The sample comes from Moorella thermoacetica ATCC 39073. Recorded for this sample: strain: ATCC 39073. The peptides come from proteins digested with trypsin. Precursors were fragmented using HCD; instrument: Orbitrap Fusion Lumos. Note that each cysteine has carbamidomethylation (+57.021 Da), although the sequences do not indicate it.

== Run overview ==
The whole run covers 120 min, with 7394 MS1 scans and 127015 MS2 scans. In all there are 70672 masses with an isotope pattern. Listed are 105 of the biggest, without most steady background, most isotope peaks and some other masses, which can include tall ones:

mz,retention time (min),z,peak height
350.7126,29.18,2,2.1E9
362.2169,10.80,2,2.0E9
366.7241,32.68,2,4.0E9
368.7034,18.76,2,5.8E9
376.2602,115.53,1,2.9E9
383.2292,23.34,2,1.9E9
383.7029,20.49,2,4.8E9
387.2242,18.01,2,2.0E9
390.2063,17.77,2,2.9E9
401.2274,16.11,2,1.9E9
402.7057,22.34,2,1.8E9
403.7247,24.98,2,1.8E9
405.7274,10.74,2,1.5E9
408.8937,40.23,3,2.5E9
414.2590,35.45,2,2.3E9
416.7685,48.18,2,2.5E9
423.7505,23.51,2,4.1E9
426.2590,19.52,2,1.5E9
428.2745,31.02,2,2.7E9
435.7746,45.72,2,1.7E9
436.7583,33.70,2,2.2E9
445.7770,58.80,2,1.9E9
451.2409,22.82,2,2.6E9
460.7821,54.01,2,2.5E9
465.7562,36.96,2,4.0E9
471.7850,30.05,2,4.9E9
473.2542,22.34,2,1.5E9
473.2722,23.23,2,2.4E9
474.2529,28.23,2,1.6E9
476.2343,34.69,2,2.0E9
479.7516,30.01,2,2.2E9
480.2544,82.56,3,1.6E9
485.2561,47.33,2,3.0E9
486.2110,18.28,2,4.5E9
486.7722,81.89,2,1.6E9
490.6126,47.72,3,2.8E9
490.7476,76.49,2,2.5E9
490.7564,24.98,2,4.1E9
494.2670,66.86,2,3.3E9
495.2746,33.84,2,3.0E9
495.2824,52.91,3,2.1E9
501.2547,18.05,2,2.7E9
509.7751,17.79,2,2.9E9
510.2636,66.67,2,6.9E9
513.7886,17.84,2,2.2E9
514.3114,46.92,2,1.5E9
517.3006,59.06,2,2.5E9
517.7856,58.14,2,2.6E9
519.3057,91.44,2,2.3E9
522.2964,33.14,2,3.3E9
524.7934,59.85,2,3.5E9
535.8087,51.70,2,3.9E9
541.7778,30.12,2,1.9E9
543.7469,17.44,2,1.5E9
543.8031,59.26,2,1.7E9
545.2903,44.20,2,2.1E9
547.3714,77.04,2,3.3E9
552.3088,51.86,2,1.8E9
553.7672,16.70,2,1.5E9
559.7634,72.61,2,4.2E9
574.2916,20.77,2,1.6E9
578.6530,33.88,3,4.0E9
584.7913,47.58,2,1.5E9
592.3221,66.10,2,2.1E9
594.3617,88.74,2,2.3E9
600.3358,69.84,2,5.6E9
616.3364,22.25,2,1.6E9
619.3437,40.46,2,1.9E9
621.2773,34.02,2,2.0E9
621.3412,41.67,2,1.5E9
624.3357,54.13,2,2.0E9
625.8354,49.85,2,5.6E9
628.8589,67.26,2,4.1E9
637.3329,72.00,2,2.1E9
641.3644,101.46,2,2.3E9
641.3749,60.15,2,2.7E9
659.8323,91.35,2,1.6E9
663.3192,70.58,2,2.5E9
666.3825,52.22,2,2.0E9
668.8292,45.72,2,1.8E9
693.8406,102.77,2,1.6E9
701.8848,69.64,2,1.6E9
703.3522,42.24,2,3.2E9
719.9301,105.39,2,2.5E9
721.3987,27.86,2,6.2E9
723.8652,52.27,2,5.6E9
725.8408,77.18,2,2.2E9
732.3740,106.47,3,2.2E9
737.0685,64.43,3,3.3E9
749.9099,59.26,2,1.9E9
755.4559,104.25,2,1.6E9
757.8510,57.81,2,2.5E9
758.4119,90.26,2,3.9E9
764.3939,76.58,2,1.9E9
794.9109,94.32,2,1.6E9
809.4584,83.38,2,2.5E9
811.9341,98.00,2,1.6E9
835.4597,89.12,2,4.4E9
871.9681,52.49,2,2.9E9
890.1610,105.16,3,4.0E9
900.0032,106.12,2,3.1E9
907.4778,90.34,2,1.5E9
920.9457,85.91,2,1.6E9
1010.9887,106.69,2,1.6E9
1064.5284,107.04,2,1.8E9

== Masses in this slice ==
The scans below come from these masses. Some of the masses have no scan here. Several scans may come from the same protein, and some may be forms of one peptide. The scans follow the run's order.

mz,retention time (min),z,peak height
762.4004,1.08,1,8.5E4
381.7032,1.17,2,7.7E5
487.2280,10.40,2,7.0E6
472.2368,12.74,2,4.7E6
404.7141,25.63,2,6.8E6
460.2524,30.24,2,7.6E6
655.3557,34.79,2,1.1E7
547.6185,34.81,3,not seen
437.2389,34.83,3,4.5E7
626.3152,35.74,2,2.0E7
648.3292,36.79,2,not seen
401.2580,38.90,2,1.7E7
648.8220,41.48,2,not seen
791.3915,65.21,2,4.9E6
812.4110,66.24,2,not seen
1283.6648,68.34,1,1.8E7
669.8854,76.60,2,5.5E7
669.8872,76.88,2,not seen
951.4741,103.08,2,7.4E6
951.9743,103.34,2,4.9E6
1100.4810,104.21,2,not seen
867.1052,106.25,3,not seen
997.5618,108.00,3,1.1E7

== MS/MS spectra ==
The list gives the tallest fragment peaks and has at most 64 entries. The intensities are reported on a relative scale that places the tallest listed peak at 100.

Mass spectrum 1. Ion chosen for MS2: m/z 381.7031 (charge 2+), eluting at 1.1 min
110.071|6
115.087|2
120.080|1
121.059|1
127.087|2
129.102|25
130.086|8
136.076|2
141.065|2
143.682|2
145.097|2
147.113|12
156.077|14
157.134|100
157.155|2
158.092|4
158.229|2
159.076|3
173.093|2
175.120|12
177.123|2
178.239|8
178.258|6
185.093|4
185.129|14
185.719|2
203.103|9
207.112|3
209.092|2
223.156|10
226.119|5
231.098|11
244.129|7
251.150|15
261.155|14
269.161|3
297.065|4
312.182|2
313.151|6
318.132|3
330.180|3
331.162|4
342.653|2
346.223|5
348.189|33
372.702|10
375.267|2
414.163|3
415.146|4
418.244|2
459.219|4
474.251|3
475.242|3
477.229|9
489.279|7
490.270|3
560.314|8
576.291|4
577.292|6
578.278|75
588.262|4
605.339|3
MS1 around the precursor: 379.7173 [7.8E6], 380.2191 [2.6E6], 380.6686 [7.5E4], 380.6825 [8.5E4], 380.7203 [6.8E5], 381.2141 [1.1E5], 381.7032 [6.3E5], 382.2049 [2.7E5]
Best match: AITESNK (99%)
Explained peaks: y_1 (147.113); y_2 (261.155); y_3 (348.189); y_4 (477.229); y_5 (578.278); b_2 (185.129); y_1-H2O (129.102); y_1-NH3 (130.086); y_2-NH3 (244.129); y_3-H2O (330.180); y_3-NH3 (331.162); y_4-H2O (459.219); a_2 (157.134); precursor-H2O(2+) (372.702); TE-CO internal (203.103); TE internal (231.098); TES internal (318.132)

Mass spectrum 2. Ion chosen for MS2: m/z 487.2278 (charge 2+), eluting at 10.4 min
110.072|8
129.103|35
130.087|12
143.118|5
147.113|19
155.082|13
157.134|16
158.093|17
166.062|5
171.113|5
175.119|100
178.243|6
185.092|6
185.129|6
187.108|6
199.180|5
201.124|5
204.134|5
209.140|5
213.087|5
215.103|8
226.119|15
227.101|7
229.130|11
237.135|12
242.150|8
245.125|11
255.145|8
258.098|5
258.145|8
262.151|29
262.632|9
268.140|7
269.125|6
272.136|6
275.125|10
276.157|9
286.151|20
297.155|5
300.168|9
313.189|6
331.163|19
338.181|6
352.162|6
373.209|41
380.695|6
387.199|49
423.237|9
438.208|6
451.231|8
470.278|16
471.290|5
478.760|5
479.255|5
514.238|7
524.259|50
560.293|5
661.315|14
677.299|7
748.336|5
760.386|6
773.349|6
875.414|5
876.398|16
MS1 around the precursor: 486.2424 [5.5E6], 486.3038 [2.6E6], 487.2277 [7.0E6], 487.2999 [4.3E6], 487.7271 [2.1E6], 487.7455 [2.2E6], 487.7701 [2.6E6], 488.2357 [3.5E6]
Best match: PGAAYHDSR (99%)
Explained peaks: y_1 (175.119); y_2 (262.151); y_4 (514.238); y_5 (677.299); y_6 (748.336); y_8 (876.398); b_2 (155.082); b_3 (226.119); b_4 (297.155); y_1-NH3 (158.093); y_2-NH3 (245.125); imm H (110.072)

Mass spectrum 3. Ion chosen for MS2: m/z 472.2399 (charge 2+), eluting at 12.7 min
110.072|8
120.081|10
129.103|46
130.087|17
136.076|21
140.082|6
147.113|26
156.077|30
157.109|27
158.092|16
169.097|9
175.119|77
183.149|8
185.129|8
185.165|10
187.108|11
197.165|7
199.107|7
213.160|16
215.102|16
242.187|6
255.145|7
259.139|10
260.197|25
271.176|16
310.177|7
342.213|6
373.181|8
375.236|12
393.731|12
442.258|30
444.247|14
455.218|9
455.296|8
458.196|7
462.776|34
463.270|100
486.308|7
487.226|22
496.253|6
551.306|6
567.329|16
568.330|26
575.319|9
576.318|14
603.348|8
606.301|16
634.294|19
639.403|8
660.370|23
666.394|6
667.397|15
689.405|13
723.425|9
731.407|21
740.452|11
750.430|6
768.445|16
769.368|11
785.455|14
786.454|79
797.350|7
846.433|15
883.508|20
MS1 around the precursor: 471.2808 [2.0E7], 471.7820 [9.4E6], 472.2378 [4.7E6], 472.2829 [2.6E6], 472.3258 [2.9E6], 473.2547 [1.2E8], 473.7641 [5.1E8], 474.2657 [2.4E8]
Best match: RTDNFYK (55%); or none of these (45%)
Explained peaks: y_1 (147.113); y_2 (310.177); b_3 (373.181); b_4 (487.226); b_5 (634.294); b_6 (797.350); y_1-H2O (129.103); y_1-NH3 (130.087); a_5 (606.301); imm F (120.081); imm Y (136.076)

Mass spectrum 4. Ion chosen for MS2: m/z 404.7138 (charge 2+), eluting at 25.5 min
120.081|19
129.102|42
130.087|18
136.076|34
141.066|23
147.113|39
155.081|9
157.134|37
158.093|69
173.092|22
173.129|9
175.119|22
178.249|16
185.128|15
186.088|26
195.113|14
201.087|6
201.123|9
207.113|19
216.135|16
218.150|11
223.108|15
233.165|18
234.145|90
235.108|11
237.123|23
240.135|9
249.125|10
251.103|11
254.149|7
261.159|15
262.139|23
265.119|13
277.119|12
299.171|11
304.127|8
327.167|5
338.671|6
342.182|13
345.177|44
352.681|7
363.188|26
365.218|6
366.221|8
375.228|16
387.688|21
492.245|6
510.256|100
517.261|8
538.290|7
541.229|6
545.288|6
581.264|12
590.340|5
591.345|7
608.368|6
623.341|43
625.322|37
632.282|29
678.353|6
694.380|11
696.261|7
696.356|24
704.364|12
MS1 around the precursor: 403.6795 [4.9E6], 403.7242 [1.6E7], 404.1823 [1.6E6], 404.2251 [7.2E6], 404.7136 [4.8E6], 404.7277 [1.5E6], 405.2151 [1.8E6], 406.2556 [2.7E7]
Best match: NALFESK (99%)
Explained peaks: y_1 (147.113); y_2 (234.145); y_3 (363.188); y_4 (510.256); y_5 (623.341); y_6 (694.380); b_2 (186.088); b_3 (299.171); y_1-H2O (129.102); y_1-NH3 (130.087); y_2-H2O (216.135); y_3-H2O (345.177); y_4-H2O (492.245); a_2 (158.093); AL-CO internal (157.134); AL internal (185.128); LF-CO internal (233.165); FE-CO internal (249.125); LF internal (261.159); FE internal (277.119); imm F (120.081)

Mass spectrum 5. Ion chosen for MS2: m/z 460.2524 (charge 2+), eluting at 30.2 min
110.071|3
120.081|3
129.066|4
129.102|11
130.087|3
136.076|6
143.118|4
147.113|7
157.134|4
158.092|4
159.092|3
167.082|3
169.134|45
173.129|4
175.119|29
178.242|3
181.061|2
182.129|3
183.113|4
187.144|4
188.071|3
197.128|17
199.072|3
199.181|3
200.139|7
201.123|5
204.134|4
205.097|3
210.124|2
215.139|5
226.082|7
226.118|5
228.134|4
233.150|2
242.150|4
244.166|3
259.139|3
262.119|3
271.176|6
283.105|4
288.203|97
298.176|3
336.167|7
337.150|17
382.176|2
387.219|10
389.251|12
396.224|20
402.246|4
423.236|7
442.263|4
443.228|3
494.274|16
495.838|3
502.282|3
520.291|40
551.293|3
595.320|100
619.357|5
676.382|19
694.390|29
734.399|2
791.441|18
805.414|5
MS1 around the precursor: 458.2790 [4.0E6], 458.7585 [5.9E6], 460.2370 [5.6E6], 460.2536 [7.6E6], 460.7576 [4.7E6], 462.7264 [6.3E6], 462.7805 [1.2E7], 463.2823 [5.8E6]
Best match: GAPVTAFTR (99%)
Explained peaks: y_1 (175.119); y_3 (423.236); y_4 (494.274); y_5 (595.320); y_6 (694.390); y_7 (791.441); y_7(2+) (396.224); b_2 (129.066); b_3 (226.118); y_1-NH3 (158.092); y_2-NH3 (259.139); y_6-H2O (676.382); y_7-H2O(2+) (387.219); PVT internal (298.176); imm F (120.081)

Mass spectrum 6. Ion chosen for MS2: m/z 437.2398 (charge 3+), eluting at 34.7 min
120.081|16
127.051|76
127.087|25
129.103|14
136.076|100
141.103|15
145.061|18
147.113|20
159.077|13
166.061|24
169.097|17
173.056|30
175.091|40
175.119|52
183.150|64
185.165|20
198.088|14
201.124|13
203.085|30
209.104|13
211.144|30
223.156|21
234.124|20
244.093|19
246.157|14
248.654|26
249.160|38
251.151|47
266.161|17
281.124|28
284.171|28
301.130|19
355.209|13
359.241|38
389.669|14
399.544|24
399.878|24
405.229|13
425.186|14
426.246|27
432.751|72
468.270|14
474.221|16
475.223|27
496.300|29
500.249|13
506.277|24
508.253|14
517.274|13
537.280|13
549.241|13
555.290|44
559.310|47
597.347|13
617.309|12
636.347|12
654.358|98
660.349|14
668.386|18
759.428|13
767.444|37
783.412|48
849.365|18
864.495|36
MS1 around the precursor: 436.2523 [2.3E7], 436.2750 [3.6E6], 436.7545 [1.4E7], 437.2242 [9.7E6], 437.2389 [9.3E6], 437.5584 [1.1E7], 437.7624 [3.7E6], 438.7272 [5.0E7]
Best match: LHYLDATHLAR (99%)
Explained peaks: y_1 (175.119); y_2 (246.157); y_3 (359.241); y_4 (496.300); y_4(2+) (248.654); y_5 (597.347); y_6 (668.386); y_7 (783.412); y_10(3+) (399.544); b_2 (251.151); a_2 (223.156); imm Y (136.076); y_10(3+)+i (399.878)

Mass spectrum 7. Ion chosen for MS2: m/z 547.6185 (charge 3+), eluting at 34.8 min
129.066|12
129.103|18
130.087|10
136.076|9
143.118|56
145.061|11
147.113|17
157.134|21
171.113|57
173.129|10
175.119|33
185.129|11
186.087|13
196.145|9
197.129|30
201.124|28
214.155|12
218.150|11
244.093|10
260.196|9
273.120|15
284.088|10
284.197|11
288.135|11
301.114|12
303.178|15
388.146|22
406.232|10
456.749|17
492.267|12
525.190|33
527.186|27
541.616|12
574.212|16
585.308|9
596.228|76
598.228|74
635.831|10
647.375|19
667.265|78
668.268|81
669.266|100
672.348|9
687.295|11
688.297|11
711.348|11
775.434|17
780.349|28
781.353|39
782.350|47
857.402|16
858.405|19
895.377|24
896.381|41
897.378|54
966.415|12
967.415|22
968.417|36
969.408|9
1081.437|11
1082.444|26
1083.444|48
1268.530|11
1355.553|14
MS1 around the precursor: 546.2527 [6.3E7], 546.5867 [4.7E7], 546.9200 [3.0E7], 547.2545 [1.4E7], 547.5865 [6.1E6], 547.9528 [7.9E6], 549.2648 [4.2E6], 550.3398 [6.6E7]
Best match: QLETWAHQGAISTAK (90%)
Explained peaks: y_1 (147.113); y_2 (218.150); y_4 (406.232); y_7 (647.375); y_8 (775.434); y_9(2+) (456.749); y_10(2+) (492.267); y_11(2+) (585.308); y_12(2+) (635.831); y_1-H2O (129.103); y_1-NH3 (130.087); y_2-NH3 (201.124); b_6-H2O (711.348); a_2 (214.155); precursor-H2O(3+) (541.616)

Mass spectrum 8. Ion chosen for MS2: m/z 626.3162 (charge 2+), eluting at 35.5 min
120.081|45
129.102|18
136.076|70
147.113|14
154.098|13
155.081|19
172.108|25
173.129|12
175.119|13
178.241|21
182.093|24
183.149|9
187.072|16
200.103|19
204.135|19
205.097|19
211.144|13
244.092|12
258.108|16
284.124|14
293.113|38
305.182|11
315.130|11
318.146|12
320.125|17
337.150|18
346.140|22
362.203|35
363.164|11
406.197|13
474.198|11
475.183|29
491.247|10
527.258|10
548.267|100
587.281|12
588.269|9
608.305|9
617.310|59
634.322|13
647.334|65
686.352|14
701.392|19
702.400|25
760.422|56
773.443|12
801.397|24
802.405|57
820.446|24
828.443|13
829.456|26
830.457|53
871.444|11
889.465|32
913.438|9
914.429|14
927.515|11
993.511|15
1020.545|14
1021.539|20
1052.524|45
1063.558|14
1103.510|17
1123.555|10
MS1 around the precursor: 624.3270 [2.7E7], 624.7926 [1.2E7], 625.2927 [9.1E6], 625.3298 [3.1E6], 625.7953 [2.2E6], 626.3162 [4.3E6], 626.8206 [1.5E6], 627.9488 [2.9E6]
Best match: QAYELVGEGTGK (99%)
Explained peaks: y_1 (147.113); y_2 (204.135); y_3 (305.182); y_4 (362.203); y_5 (491.247); y_6 (548.267); y_7 (647.334); y_8 (760.422); y_9 (889.465); y_10 (1052.524); y_11 (1123.555); b_2 (200.103); b_3 (363.164); y_1-H2O (129.102); y_9-H2O (871.444); b_2-H2O (182.093); b_3-NH3 (346.140); b_4-H2O (474.198); b_4-NH3 (475.183); b_5-H2O (587.281); b_5-NH3 (588.269); b_6-H2O (686.352); a_2 (172.108); precursor-H2O(2+) (617.310); GE internal (187.072); GEG internal (244.092); YE internal (293.113); YEL internal (406.197); imm Y (136.076)

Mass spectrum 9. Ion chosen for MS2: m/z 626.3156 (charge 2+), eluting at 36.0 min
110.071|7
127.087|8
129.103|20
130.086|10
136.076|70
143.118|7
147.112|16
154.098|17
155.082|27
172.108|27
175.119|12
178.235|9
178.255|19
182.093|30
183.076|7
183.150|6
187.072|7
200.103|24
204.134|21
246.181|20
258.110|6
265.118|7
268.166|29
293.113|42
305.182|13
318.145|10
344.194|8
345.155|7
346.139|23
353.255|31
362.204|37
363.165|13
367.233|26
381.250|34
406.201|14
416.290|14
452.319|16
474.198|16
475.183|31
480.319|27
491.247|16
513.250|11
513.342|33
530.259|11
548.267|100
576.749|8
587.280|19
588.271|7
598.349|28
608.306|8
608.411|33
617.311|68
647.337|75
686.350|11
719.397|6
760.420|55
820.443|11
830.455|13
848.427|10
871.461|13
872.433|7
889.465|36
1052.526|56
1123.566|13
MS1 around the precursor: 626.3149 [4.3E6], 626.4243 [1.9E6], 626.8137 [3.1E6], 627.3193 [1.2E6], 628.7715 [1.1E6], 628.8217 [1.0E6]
The same precursor as scan 8 and at about the same time. Shared peaks include that scan's y_4, y_5, y_6, y_7, y_8, y_9, y_10 and y_11.
Best match: QAYELVGEGTGK (99%)
Explained peaks: y_1 (147.112); y_2 (204.134); y_3 (305.182); y_4 (362.204); y_5 (491.247); y_6 (548.267); y_7 (647.337); y_8 (760.420); y_9 (889.465); y_10 (1052.526); y_11 (1123.566); b_2 (200.103); b_3 (363.165); y_1-H2O (129.103); y_1-NH3 (130.086); y_4-H2O (344.194); y_6-H2O (530.259); y_9-H2O (871.461); y_9-NH3 (872.433); b_2-H2O (182.093); b_2-NH3 (183.076); b_3-H2O (345.155); b_3-NH3 (346.139); b_4-H2O (474.198); b_4-NH3 (475.183); b_5-H2O (587.280); b_5-NH3 (588.271); b_6-H2O (686.350); a_2 (172.108); precursor-H2O(2+) (617.311); GE internal (187.072); YE-CO internal (265.118); YE internal (293.113); imm Y (136.076)

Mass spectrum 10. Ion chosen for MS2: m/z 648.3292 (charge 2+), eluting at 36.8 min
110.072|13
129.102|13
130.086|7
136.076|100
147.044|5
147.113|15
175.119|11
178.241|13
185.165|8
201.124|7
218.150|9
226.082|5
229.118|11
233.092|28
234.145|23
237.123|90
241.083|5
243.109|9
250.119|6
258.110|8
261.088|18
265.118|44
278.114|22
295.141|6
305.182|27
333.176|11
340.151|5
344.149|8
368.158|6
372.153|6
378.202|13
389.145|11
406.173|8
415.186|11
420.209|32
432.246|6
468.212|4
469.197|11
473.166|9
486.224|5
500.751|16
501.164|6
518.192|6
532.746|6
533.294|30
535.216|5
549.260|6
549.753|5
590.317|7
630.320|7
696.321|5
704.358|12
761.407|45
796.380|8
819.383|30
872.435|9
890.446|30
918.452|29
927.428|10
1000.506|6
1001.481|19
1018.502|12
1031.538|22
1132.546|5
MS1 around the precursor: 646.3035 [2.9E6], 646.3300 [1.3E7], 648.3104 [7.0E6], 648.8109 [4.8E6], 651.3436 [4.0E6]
Best match: TYLVDNGTVDAK (99%)
Explained peaks: y_1 (147.113); y_2 (218.150); y_3 (333.176); y_4 (432.246); y_5 (533.294); y_6 (590.317); y_7 (704.358); y_8 (819.383); y_9 (918.452); y_10 (1031.538); b_2 (265.118); b_3 (378.202); y_1-H2O (129.102); y_1-NH3 (130.086); y_2-NH3 (201.124); a_2 (237.123); imm Y (136.076)
Probably co-isolated: YNQEIDIDASK [z=2] - y_2 (234.145); b_2 (278.114); y_3 (305.182); b_3 (406.173); y_4 (420.209); b_4 (535.216); y_7 (761.407); y_8 (890.446); y_9 (1018.502); y_10 (1132.546)

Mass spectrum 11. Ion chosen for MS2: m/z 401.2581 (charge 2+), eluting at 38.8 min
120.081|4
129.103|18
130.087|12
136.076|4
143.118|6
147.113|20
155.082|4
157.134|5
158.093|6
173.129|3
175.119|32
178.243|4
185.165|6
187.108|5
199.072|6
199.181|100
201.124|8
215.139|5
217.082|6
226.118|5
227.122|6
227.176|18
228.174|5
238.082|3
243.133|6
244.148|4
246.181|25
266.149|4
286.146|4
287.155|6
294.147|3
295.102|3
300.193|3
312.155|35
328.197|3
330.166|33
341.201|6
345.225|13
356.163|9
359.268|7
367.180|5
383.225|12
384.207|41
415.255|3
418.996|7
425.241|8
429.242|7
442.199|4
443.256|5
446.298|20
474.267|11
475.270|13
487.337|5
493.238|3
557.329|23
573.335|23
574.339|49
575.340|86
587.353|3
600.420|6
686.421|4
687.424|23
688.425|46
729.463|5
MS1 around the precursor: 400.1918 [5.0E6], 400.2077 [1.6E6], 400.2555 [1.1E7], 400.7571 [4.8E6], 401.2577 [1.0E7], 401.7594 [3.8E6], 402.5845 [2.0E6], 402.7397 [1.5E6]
Best match: LIESLVK (99%)
Explained peaks: y_1 (147.113); y_2 (246.181); y_3 (359.268); y_4 (446.298); y_5 (575.340); y_6 (688.425); b_2 (227.176); b_4 (443.256); y_1-H2O (129.103); y_1-NH3 (130.087); y_4-NH3(2+) (215.139); y_5-H2O (557.329); b_4-H2O (425.241); a_2 (199.181); a_4 (415.255); SL-CO internal (173.129); ES-H2O internal (199.072); SL internal (201.124); ES internal (217.082); IE internal (243.133); SLV internal (300.193); IES-H2O internal (312.155); IES internal (330.166)

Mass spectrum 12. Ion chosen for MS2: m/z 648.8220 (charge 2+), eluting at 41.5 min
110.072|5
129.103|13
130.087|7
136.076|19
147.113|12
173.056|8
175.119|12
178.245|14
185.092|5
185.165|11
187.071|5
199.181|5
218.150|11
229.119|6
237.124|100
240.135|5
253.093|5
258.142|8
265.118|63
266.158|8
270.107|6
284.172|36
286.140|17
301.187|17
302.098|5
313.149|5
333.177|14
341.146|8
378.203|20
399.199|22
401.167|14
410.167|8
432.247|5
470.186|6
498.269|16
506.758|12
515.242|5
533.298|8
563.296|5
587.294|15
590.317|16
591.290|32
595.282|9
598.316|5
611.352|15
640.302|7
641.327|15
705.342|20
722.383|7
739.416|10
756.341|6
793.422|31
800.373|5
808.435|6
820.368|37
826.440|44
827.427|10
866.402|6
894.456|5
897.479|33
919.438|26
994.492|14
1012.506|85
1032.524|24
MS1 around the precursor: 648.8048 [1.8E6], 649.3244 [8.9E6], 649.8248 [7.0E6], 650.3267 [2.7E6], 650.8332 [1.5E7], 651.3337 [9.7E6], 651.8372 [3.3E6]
Relative to scan 10, this peptide measures about 0.99 Da heavier. Shared peaks include that scan's b_2, b_3, y_1, y_2, y_3, y_4, y_5 and y_6. Shifted by that mass: that scan's y_7 to 705.342, y_8 to 820.368, y_9 to 919.438, y_10 to 1032.524.
Best match: TYLVDN(deam)GTVDAK (98%)
Explained peaks: y_1 (147.113); y_2 (218.150); y_3 (333.177); y_4 (432.247); y_5 (533.298); y_6 (590.317); y_7 (705.342); y_8 (820.368); y_9 (919.438); y_10 (1032.524); b_2 (265.118); b_3 (378.203); y_1-H2O (129.103); y_1-NH3 (130.087); a_2 (237.124); precursor-NH3(2+) (640.302); VDA internal (286.140); imm Y (136.076)

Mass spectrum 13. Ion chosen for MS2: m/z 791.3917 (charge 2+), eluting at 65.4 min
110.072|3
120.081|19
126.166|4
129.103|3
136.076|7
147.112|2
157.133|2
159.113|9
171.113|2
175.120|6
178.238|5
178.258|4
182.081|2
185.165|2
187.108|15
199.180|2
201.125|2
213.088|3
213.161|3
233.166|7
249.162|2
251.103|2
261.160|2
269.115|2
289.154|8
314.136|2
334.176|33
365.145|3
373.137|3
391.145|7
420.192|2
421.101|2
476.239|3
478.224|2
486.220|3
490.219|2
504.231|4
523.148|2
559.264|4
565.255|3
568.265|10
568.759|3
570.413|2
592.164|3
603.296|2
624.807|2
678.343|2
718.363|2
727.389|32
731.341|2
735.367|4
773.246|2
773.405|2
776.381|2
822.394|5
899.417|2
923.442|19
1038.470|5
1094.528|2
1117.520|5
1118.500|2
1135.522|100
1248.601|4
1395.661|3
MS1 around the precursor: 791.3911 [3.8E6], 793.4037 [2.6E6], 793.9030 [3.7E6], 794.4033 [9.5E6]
Best match: SVFIPDTSGLSSSER (99%)
Explained peaks: y_1 (175.120); y_4 (478.224); y_5 (565.255); y_6 (678.343); y_7 (735.367); y_8 (822.394); y_9 (923.442); y_10 (1038.470); y_11 (1135.522); y_11(2+) (568.265); y_12 (1248.601); y_12(2+) (624.807); b_2 (187.108); b_3 (334.176); y_11-H2O (1117.520); y_11-NH3 (1118.500); y_11-H2O(2+) (559.264); a_2 (159.113); GL internal (171.113); LS internal (201.125); PD internal (213.088); FI-CO internal (233.166); FI internal (261.160); PDT internal (314.136); SSSE internal (391.145); imm F (120.081)

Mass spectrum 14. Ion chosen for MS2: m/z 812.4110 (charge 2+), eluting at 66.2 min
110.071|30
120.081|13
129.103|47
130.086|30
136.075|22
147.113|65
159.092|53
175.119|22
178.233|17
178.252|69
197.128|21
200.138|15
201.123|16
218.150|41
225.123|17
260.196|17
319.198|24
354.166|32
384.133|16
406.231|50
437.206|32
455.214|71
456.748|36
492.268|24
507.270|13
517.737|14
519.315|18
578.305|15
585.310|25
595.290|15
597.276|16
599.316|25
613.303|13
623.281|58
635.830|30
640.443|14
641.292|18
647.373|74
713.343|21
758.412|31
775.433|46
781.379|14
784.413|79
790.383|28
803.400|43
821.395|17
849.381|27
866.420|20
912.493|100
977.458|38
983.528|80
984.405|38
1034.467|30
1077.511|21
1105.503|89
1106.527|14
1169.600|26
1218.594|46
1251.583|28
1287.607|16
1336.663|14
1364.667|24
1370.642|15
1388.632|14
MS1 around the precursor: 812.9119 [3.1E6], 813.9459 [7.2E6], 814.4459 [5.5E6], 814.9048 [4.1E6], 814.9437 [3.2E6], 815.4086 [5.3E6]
Relative to scan 7, the neutral mass is about 17.03 Da lighter. The peaks in common include that scan's y_2, y_4, y_7, y_8, y_9(2+), y_10(2+), y_11(2+) and y_12(2+).
Best match: (pyro)-QLETWAHQGAISTAK (99%)
Explained peaks: y_1 (147.113); y_2 (218.150); y_3 (319.198); y_4 (406.231); y_5 (519.315); y_7 (647.373); y_8 (775.433); y_9 (912.493); y_9(2+) (456.748); y_10 (983.528); y_10(2+) (492.268); y_11 (1169.600); y_11(2+) (585.310); y_12(2+) (635.830); b_2 (225.123); b_3 (354.166); b_4 (455.214); b_5 (641.292); b_7 (849.381); b_8 (977.458); b_9 (1034.467); b_9(2+) (517.737); b_10 (1105.503); b_11 (1218.594); y_1-H2O (129.103); y_1-NH3 (130.086); y_2-H2O (200.138); y_2-NH3 (201.123); y_8-NH3 (758.412); b_4-H2O (437.206); b_5-H2O (623.281); b_12-H2O (1287.607); a_2 (197.128); a_7 (821.395); a_10 (1077.511); precursor-H2O(2+) (803.400); imm H (110.071); imm W (159.092)

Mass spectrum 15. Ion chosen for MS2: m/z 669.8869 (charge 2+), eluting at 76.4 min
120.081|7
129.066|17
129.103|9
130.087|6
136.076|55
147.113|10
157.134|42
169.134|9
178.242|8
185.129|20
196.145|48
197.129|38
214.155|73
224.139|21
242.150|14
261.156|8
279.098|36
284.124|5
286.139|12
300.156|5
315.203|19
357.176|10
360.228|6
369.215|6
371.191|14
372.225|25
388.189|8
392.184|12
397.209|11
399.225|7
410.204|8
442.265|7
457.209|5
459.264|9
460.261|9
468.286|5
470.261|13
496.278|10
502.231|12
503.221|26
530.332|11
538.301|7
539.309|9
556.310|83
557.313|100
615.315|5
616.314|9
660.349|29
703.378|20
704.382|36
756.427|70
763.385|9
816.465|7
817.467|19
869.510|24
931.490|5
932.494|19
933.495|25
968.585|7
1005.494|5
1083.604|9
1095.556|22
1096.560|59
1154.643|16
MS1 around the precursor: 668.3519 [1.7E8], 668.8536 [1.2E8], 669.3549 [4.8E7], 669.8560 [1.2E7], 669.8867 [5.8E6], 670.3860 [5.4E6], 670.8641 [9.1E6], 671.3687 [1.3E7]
Best match: AIADVLPEGLVNK (99%)
Explained peaks: y_1 (147.113); y_2 (261.156); y_3 (360.228); y_5 (530.332); y_7 (756.427); y_8 (869.510); y_9 (968.585); y_10 (1083.604); y_11 (1154.643); b_2 (185.129); b_4 (371.191); b_5 (470.261); y_1-H2O (129.103); y_1-NH3 (130.087); a_2 (157.134); a_5 (442.265); PEG internal (284.124); ADV internal (286.139); IAD internal (300.156); LPEG internal (397.209); IADV internal (399.225); PEGLV internal (496.278)
Probably co-isolated: QIYDLFPSGPAK [z=2] - b_2 (242.150); y_3 (315.203); y_4 (372.225); y_6 (556.310); y_7 (703.378); y_8 (816.465); y_9 (931.490)

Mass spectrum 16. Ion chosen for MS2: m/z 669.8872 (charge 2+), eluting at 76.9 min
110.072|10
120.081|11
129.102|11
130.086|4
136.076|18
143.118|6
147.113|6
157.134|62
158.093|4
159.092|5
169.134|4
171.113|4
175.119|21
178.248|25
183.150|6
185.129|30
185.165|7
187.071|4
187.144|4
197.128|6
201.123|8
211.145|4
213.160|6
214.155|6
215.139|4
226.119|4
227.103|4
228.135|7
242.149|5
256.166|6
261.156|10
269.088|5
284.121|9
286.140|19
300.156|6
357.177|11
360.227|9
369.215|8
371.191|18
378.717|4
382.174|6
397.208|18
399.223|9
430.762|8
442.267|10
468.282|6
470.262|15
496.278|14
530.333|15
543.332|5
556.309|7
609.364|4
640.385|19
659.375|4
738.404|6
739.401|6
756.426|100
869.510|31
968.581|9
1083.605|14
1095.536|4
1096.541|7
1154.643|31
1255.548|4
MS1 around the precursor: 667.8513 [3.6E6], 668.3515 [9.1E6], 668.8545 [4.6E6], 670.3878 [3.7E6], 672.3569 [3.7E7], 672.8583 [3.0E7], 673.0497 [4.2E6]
Same precursor as scan 15. Recurring here: that scan's y_2, y_3, y_5, y_7, y_8, y_9, y_10 and y_11.
Best match: AIADVLPEGLVNK (99%)
Explained peaks: y_1 (147.113); y_2 (261.156); y_3 (360.227); y_5 (530.333); y_6 (659.375); y_7 (756.426); y_7(2+) (378.717); y_8 (869.510); y_9 (968.581); y_10 (1083.605); y_11 (1154.643); b_2 (185.129); b_3 (256.166); b_4 (371.191); b_5 (470.262); y_1-H2O (129.102); y_1-NH3 (130.086); y_7-NH3 (739.401); a_2 (157.134); a_5 (442.267); GL-CO internal (143.118); GL internal (171.113); LP-CO internal (183.150); VL-CO internal (185.165); AD internal (187.071); LP internal (211.145); VL internal (213.160); PE internal (227.103); ADV internal (286.140); IAD internal (300.156); LPEG internal (397.208); IADV internal (399.223); PEGLV internal (496.278)

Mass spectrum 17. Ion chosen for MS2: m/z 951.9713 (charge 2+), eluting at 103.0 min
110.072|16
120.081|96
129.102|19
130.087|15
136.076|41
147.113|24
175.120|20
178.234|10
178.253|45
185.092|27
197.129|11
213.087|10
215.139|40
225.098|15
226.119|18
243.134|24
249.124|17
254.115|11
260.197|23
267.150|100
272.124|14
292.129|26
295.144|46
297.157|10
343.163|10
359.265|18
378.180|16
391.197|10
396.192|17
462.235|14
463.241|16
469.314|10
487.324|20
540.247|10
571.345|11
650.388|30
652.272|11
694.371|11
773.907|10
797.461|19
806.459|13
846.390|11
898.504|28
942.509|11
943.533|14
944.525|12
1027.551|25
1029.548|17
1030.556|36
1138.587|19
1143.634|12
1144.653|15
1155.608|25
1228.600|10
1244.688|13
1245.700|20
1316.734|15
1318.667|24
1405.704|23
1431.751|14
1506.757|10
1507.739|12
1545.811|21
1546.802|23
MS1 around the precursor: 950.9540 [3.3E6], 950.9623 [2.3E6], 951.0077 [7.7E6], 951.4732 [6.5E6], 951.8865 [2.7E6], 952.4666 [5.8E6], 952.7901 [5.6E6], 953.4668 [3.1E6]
Best match: FFTTSYQETFYQVLK via the M+1 peak (99%)
Explained peaks: y_1 (147.113); y_2 (260.197); y_3 (359.265); y_4 (487.324); y_5 (650.388); y_6 (797.461); y_7 (898.504); y_8 (1027.551); y_9 (1155.608); y_10 (1318.667); y_11 (1405.704); y_12 (1506.757); b_2 (295.144); b_3 (396.192); y_1-H2O (129.102); y_1-NH3 (130.087); y_4-H2O (469.314); y_9-NH3 (1138.587); b_3-H2O (378.180); a_2 (267.150); FT internal (249.124); YQ internal (292.129); YQV internal (391.197); TFYQ internal (540.247); imm F (120.081); imm Y (136.076)

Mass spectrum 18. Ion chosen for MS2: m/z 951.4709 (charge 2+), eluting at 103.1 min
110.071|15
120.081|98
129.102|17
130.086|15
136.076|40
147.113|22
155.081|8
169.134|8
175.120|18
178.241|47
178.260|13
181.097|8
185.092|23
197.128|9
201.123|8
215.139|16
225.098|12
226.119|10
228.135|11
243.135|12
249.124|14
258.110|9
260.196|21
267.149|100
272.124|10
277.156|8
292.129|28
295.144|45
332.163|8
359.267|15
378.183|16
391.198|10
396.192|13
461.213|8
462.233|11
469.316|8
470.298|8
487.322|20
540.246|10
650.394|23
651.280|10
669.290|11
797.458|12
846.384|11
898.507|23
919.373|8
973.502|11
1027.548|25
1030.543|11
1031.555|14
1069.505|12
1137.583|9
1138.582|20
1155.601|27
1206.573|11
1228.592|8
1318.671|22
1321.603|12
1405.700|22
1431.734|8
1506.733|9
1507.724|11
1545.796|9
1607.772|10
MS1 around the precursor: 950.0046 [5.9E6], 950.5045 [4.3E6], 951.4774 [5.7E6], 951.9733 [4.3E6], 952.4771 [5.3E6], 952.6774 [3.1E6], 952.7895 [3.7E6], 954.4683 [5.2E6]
Best match: FFTTSYQETFYQVLK (99%)
Explained peaks: y_1 (147.113); y_2 (260.196); y_3 (359.267); y_4 (487.322); y_5 (650.394); y_6 (797.458); y_7 (898.507); y_8 (1027.548); y_9 (1155.601); y_10 (1318.671); y_11 (1405.700); y_12 (1506.733); y_13 (1607.772); b_2 (295.144); b_3 (396.192); y_1-H2O (129.102); y_1-NH3 (130.086); y_4-H2O (469.316); y_4-NH3 (470.298); y_9-H2O (1137.583); y_9-NH3 (1138.582); b_3-H2O (378.183); a_2 (267.149); QV internal (228.135); FT internal (249.124); QE internal (258.110); YQ internal (292.129); YQV internal (391.198); TFYQ internal (540.246); imm F (120.081); imm Y (136.076); y_12+i (1507.724)

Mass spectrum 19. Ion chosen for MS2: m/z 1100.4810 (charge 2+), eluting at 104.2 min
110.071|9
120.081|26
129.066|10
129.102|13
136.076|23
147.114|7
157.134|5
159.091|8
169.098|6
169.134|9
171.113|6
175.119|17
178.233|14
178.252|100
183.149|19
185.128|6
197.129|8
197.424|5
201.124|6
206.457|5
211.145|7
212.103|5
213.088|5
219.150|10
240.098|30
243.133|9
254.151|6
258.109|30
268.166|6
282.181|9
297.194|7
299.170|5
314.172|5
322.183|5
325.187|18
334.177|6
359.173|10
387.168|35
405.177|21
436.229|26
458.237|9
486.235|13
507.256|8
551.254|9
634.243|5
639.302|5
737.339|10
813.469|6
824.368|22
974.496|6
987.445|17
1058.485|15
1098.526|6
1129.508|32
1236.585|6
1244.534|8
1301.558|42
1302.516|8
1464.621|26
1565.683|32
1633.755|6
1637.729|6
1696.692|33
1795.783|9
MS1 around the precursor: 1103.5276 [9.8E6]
Best match: EQFVMTYGDAAYSWDNFR (99%)
Explained peaks: y_1 (175.119); y_2 (322.183); y_3 (436.229); y_4 (551.254); y_5 (737.339); y_6 (824.368); y_7 (987.445); y_8 (1058.485); y_9 (1129.508); y_10 (1244.534); y_11 (1301.558); y_12 (1464.621); y_13 (1565.683); y_14 (1696.692); y_15 (1795.783); b_2 (258.109); b_3 (405.177); b_2-H2O (240.098); b_3-H2O (387.168); b_4-H2O (486.235); imm F (120.081); imm Y (136.076); imm W (159.091)

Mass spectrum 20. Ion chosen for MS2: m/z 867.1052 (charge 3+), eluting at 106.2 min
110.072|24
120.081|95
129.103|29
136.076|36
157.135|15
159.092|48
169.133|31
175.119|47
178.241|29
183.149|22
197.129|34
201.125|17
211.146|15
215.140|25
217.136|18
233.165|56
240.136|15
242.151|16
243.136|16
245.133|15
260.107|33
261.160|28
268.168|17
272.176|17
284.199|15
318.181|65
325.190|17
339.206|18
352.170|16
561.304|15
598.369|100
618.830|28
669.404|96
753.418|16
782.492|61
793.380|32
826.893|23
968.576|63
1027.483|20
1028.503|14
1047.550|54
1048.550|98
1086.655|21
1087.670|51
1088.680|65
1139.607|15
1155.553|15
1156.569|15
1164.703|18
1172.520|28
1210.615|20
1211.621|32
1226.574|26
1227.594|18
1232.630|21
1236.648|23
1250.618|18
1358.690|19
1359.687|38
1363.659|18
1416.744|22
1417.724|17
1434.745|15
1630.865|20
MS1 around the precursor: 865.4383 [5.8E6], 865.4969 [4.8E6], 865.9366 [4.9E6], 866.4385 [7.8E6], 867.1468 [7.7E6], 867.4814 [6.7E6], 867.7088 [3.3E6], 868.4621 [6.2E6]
Best match: IFGLAAALYAGWHAQSFPSFGTER via the M+2 peak (90%)
Explained peaks: y_1 (175.119); y_7 (793.380); y_9 (1027.483); y_10 (1155.553); y_11 (1226.574); y_12 (1363.659); b_2 (261.160); b_3 (318.181); a_2 (233.165); GLA internal (242.151); imm H (110.072); imm F (120.081); imm Y (136.076); imm W (159.092)

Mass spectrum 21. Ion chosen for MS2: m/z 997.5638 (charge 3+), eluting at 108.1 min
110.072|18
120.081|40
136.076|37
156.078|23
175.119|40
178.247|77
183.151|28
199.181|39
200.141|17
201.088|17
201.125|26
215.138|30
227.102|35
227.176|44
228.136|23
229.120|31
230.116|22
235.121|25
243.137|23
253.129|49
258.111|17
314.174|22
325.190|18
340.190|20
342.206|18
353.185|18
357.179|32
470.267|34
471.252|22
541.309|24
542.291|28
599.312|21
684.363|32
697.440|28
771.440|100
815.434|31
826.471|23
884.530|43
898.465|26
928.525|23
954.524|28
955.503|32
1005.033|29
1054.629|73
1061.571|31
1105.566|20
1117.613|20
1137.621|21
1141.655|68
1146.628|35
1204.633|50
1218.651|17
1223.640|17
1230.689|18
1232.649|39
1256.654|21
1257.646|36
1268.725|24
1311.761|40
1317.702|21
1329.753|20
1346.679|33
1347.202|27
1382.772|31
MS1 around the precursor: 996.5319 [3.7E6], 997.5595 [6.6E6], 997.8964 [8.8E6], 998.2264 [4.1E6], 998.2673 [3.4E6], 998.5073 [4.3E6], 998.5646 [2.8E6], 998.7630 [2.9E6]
Best match: EVLEAPIVNTAMVGALAGLSGLLPVEAVTR (90%)
Explained peaks: y_1 (175.119); y_7 (771.440); y_8 (884.530); y_10 (1054.629); y_11 (1141.655); y_13 (1311.761); b_2 (229.120); b_3 (342.206); b_4 (471.252); b_5 (542.291); b_11 (1137.621); y_20-NH3(2+) (954.524); y_22-H2O(2+) (1061.571); a_2 (201.125); VGA internal (228.136); LEA internal (314.174)

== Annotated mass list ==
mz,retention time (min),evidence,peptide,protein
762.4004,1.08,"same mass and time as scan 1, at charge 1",AITESNK,cGAS/DncV-like nucleotidyltransferase C-terminal helical domain-containing protein (Q2RKS6)
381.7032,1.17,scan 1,AITESNK,cGAS/DncV-like nucleotidyltransferase C-terminal helical domain-containing protein (Q2RKS6)
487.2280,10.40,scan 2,PGAAYHDSR,"Pyruvate ferredoxin oxidoreductase, gamma subunit (Q2RH65)"
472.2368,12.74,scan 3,RTDNFYK (uncertain),"cGAS/DncV-like nucleotidyltransferase C-terminal helical domain-containing protein (Q2RKS6), if the peptide is right"
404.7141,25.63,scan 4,NALFESK,cGAS/DncV-like nucleotidyltransferase C-terminal helical domain-containing protein (Q2RKS6)
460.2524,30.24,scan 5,GAPVTAFTR,"Pyruvate ferredoxin oxidoreductase, gamma subunit (Q2RH65)"
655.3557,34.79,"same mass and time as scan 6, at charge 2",LHYLDATHLAR,"Pyruvate ferredoxin oxidoreductase, gamma subunit (Q2RH65)"
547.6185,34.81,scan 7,QLETWAHQGAISTAK,cGAS/DncV-like nucleotidyltransferase C-terminal helical domain-containing protein (Q2RKS6)
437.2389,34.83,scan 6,LHYLDATHLAR,"Pyruvate ferredoxin oxidoreductase, gamma subunit (Q2RH65)"
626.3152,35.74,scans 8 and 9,QAYELVGEGTGK,"Pyruvate ferredoxin oxidoreductase, gamma subunit (Q2RH65)"
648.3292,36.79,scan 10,TYLVDNGTVDAK,cGAS/DncV-like nucleotidyltransferase C-terminal helical domain-containing protein (Q2RKS6)
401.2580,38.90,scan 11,LIESLVK,cGAS/DncV-like nucleotidyltransferase C-terminal helical domain-containing protein (Q2RKS6)
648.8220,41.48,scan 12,TYLVDN(deam)GTVDAK,cGAS/DncV-like nucleotidyltransferase C-terminal helical domain-containing protein (Q2RKS6)
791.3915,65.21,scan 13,SVFIPDTSGLSSSER,cGAS/DncV-like nucleotidyltransferase C-terminal helical domain-containing protein (Q2RKS6)
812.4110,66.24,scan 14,(pyro)-QLETWAHQGAISTAK,cGAS/DncV-like nucleotidyltransferase C-terminal helical domain-containing protein (Q2RKS6)
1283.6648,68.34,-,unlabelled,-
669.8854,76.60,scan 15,AIADVLPEGLVNK,"Pyruvate ferredoxin oxidoreductase, gamma subunit (Q2RH65)"
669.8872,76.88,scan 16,AIADVLPEGLVNK,"Pyruvate ferredoxin oxidoreductase, gamma subunit (Q2RH65)"
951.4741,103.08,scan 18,FFTTSYQETFYQVLK,cGAS/DncV-like nucleotidyltransferase C-terminal helical domain-containing protein (Q2RKS6)
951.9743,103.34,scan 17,FFTTSYQETFYQVLK via the M+1 peak,cGAS/DncV-like nucleotidyltransferase C-terminal helical domain-containing protein (Q2RKS6)
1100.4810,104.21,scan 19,EQFVMTYGDAAYSWDNFR,cGAS/DncV-like nucleotidyltransferase C-terminal helical domain-containing protein (Q2RKS6)
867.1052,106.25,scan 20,IFGLAAALYAGWHAQSFPSFGTER via the M+2 peak,"Pyruvate ferredoxin oxidoreductase, gamma subunit (Q2RH65)"
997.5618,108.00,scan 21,EVLEAPIVNTAMVGALAGLSGLLPVEAVTR,"Pyruvate ferredoxin oxidoreductase, gamma subunit (Q2RH65)"

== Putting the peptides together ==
- Scans 1, 4, 7, 10, 11, 12, 13, 14, 17, 18 and 19: 8 peptides of cGAS/DncV-like nucleotidyltransferase C-terminal helical domain-containing protein (Moth_0635, Q2RKS6). These scans cover residues 7-21, 29-35, 70-102, 117-123, 207-218, 236-250 and 285-291 of its 296 residues. Scan 3 may belong here too.
- Scans 2, 5, 6, 8, 9, 15, 16, 20 and 21: 7 peptides of Pyruvate ferredoxin oxidoreductase, gamma subunit (Moth_1924, Q2RH65). These scans cover residues 20-43, 45-53, 113-166 and 173-193 of its 195 residues.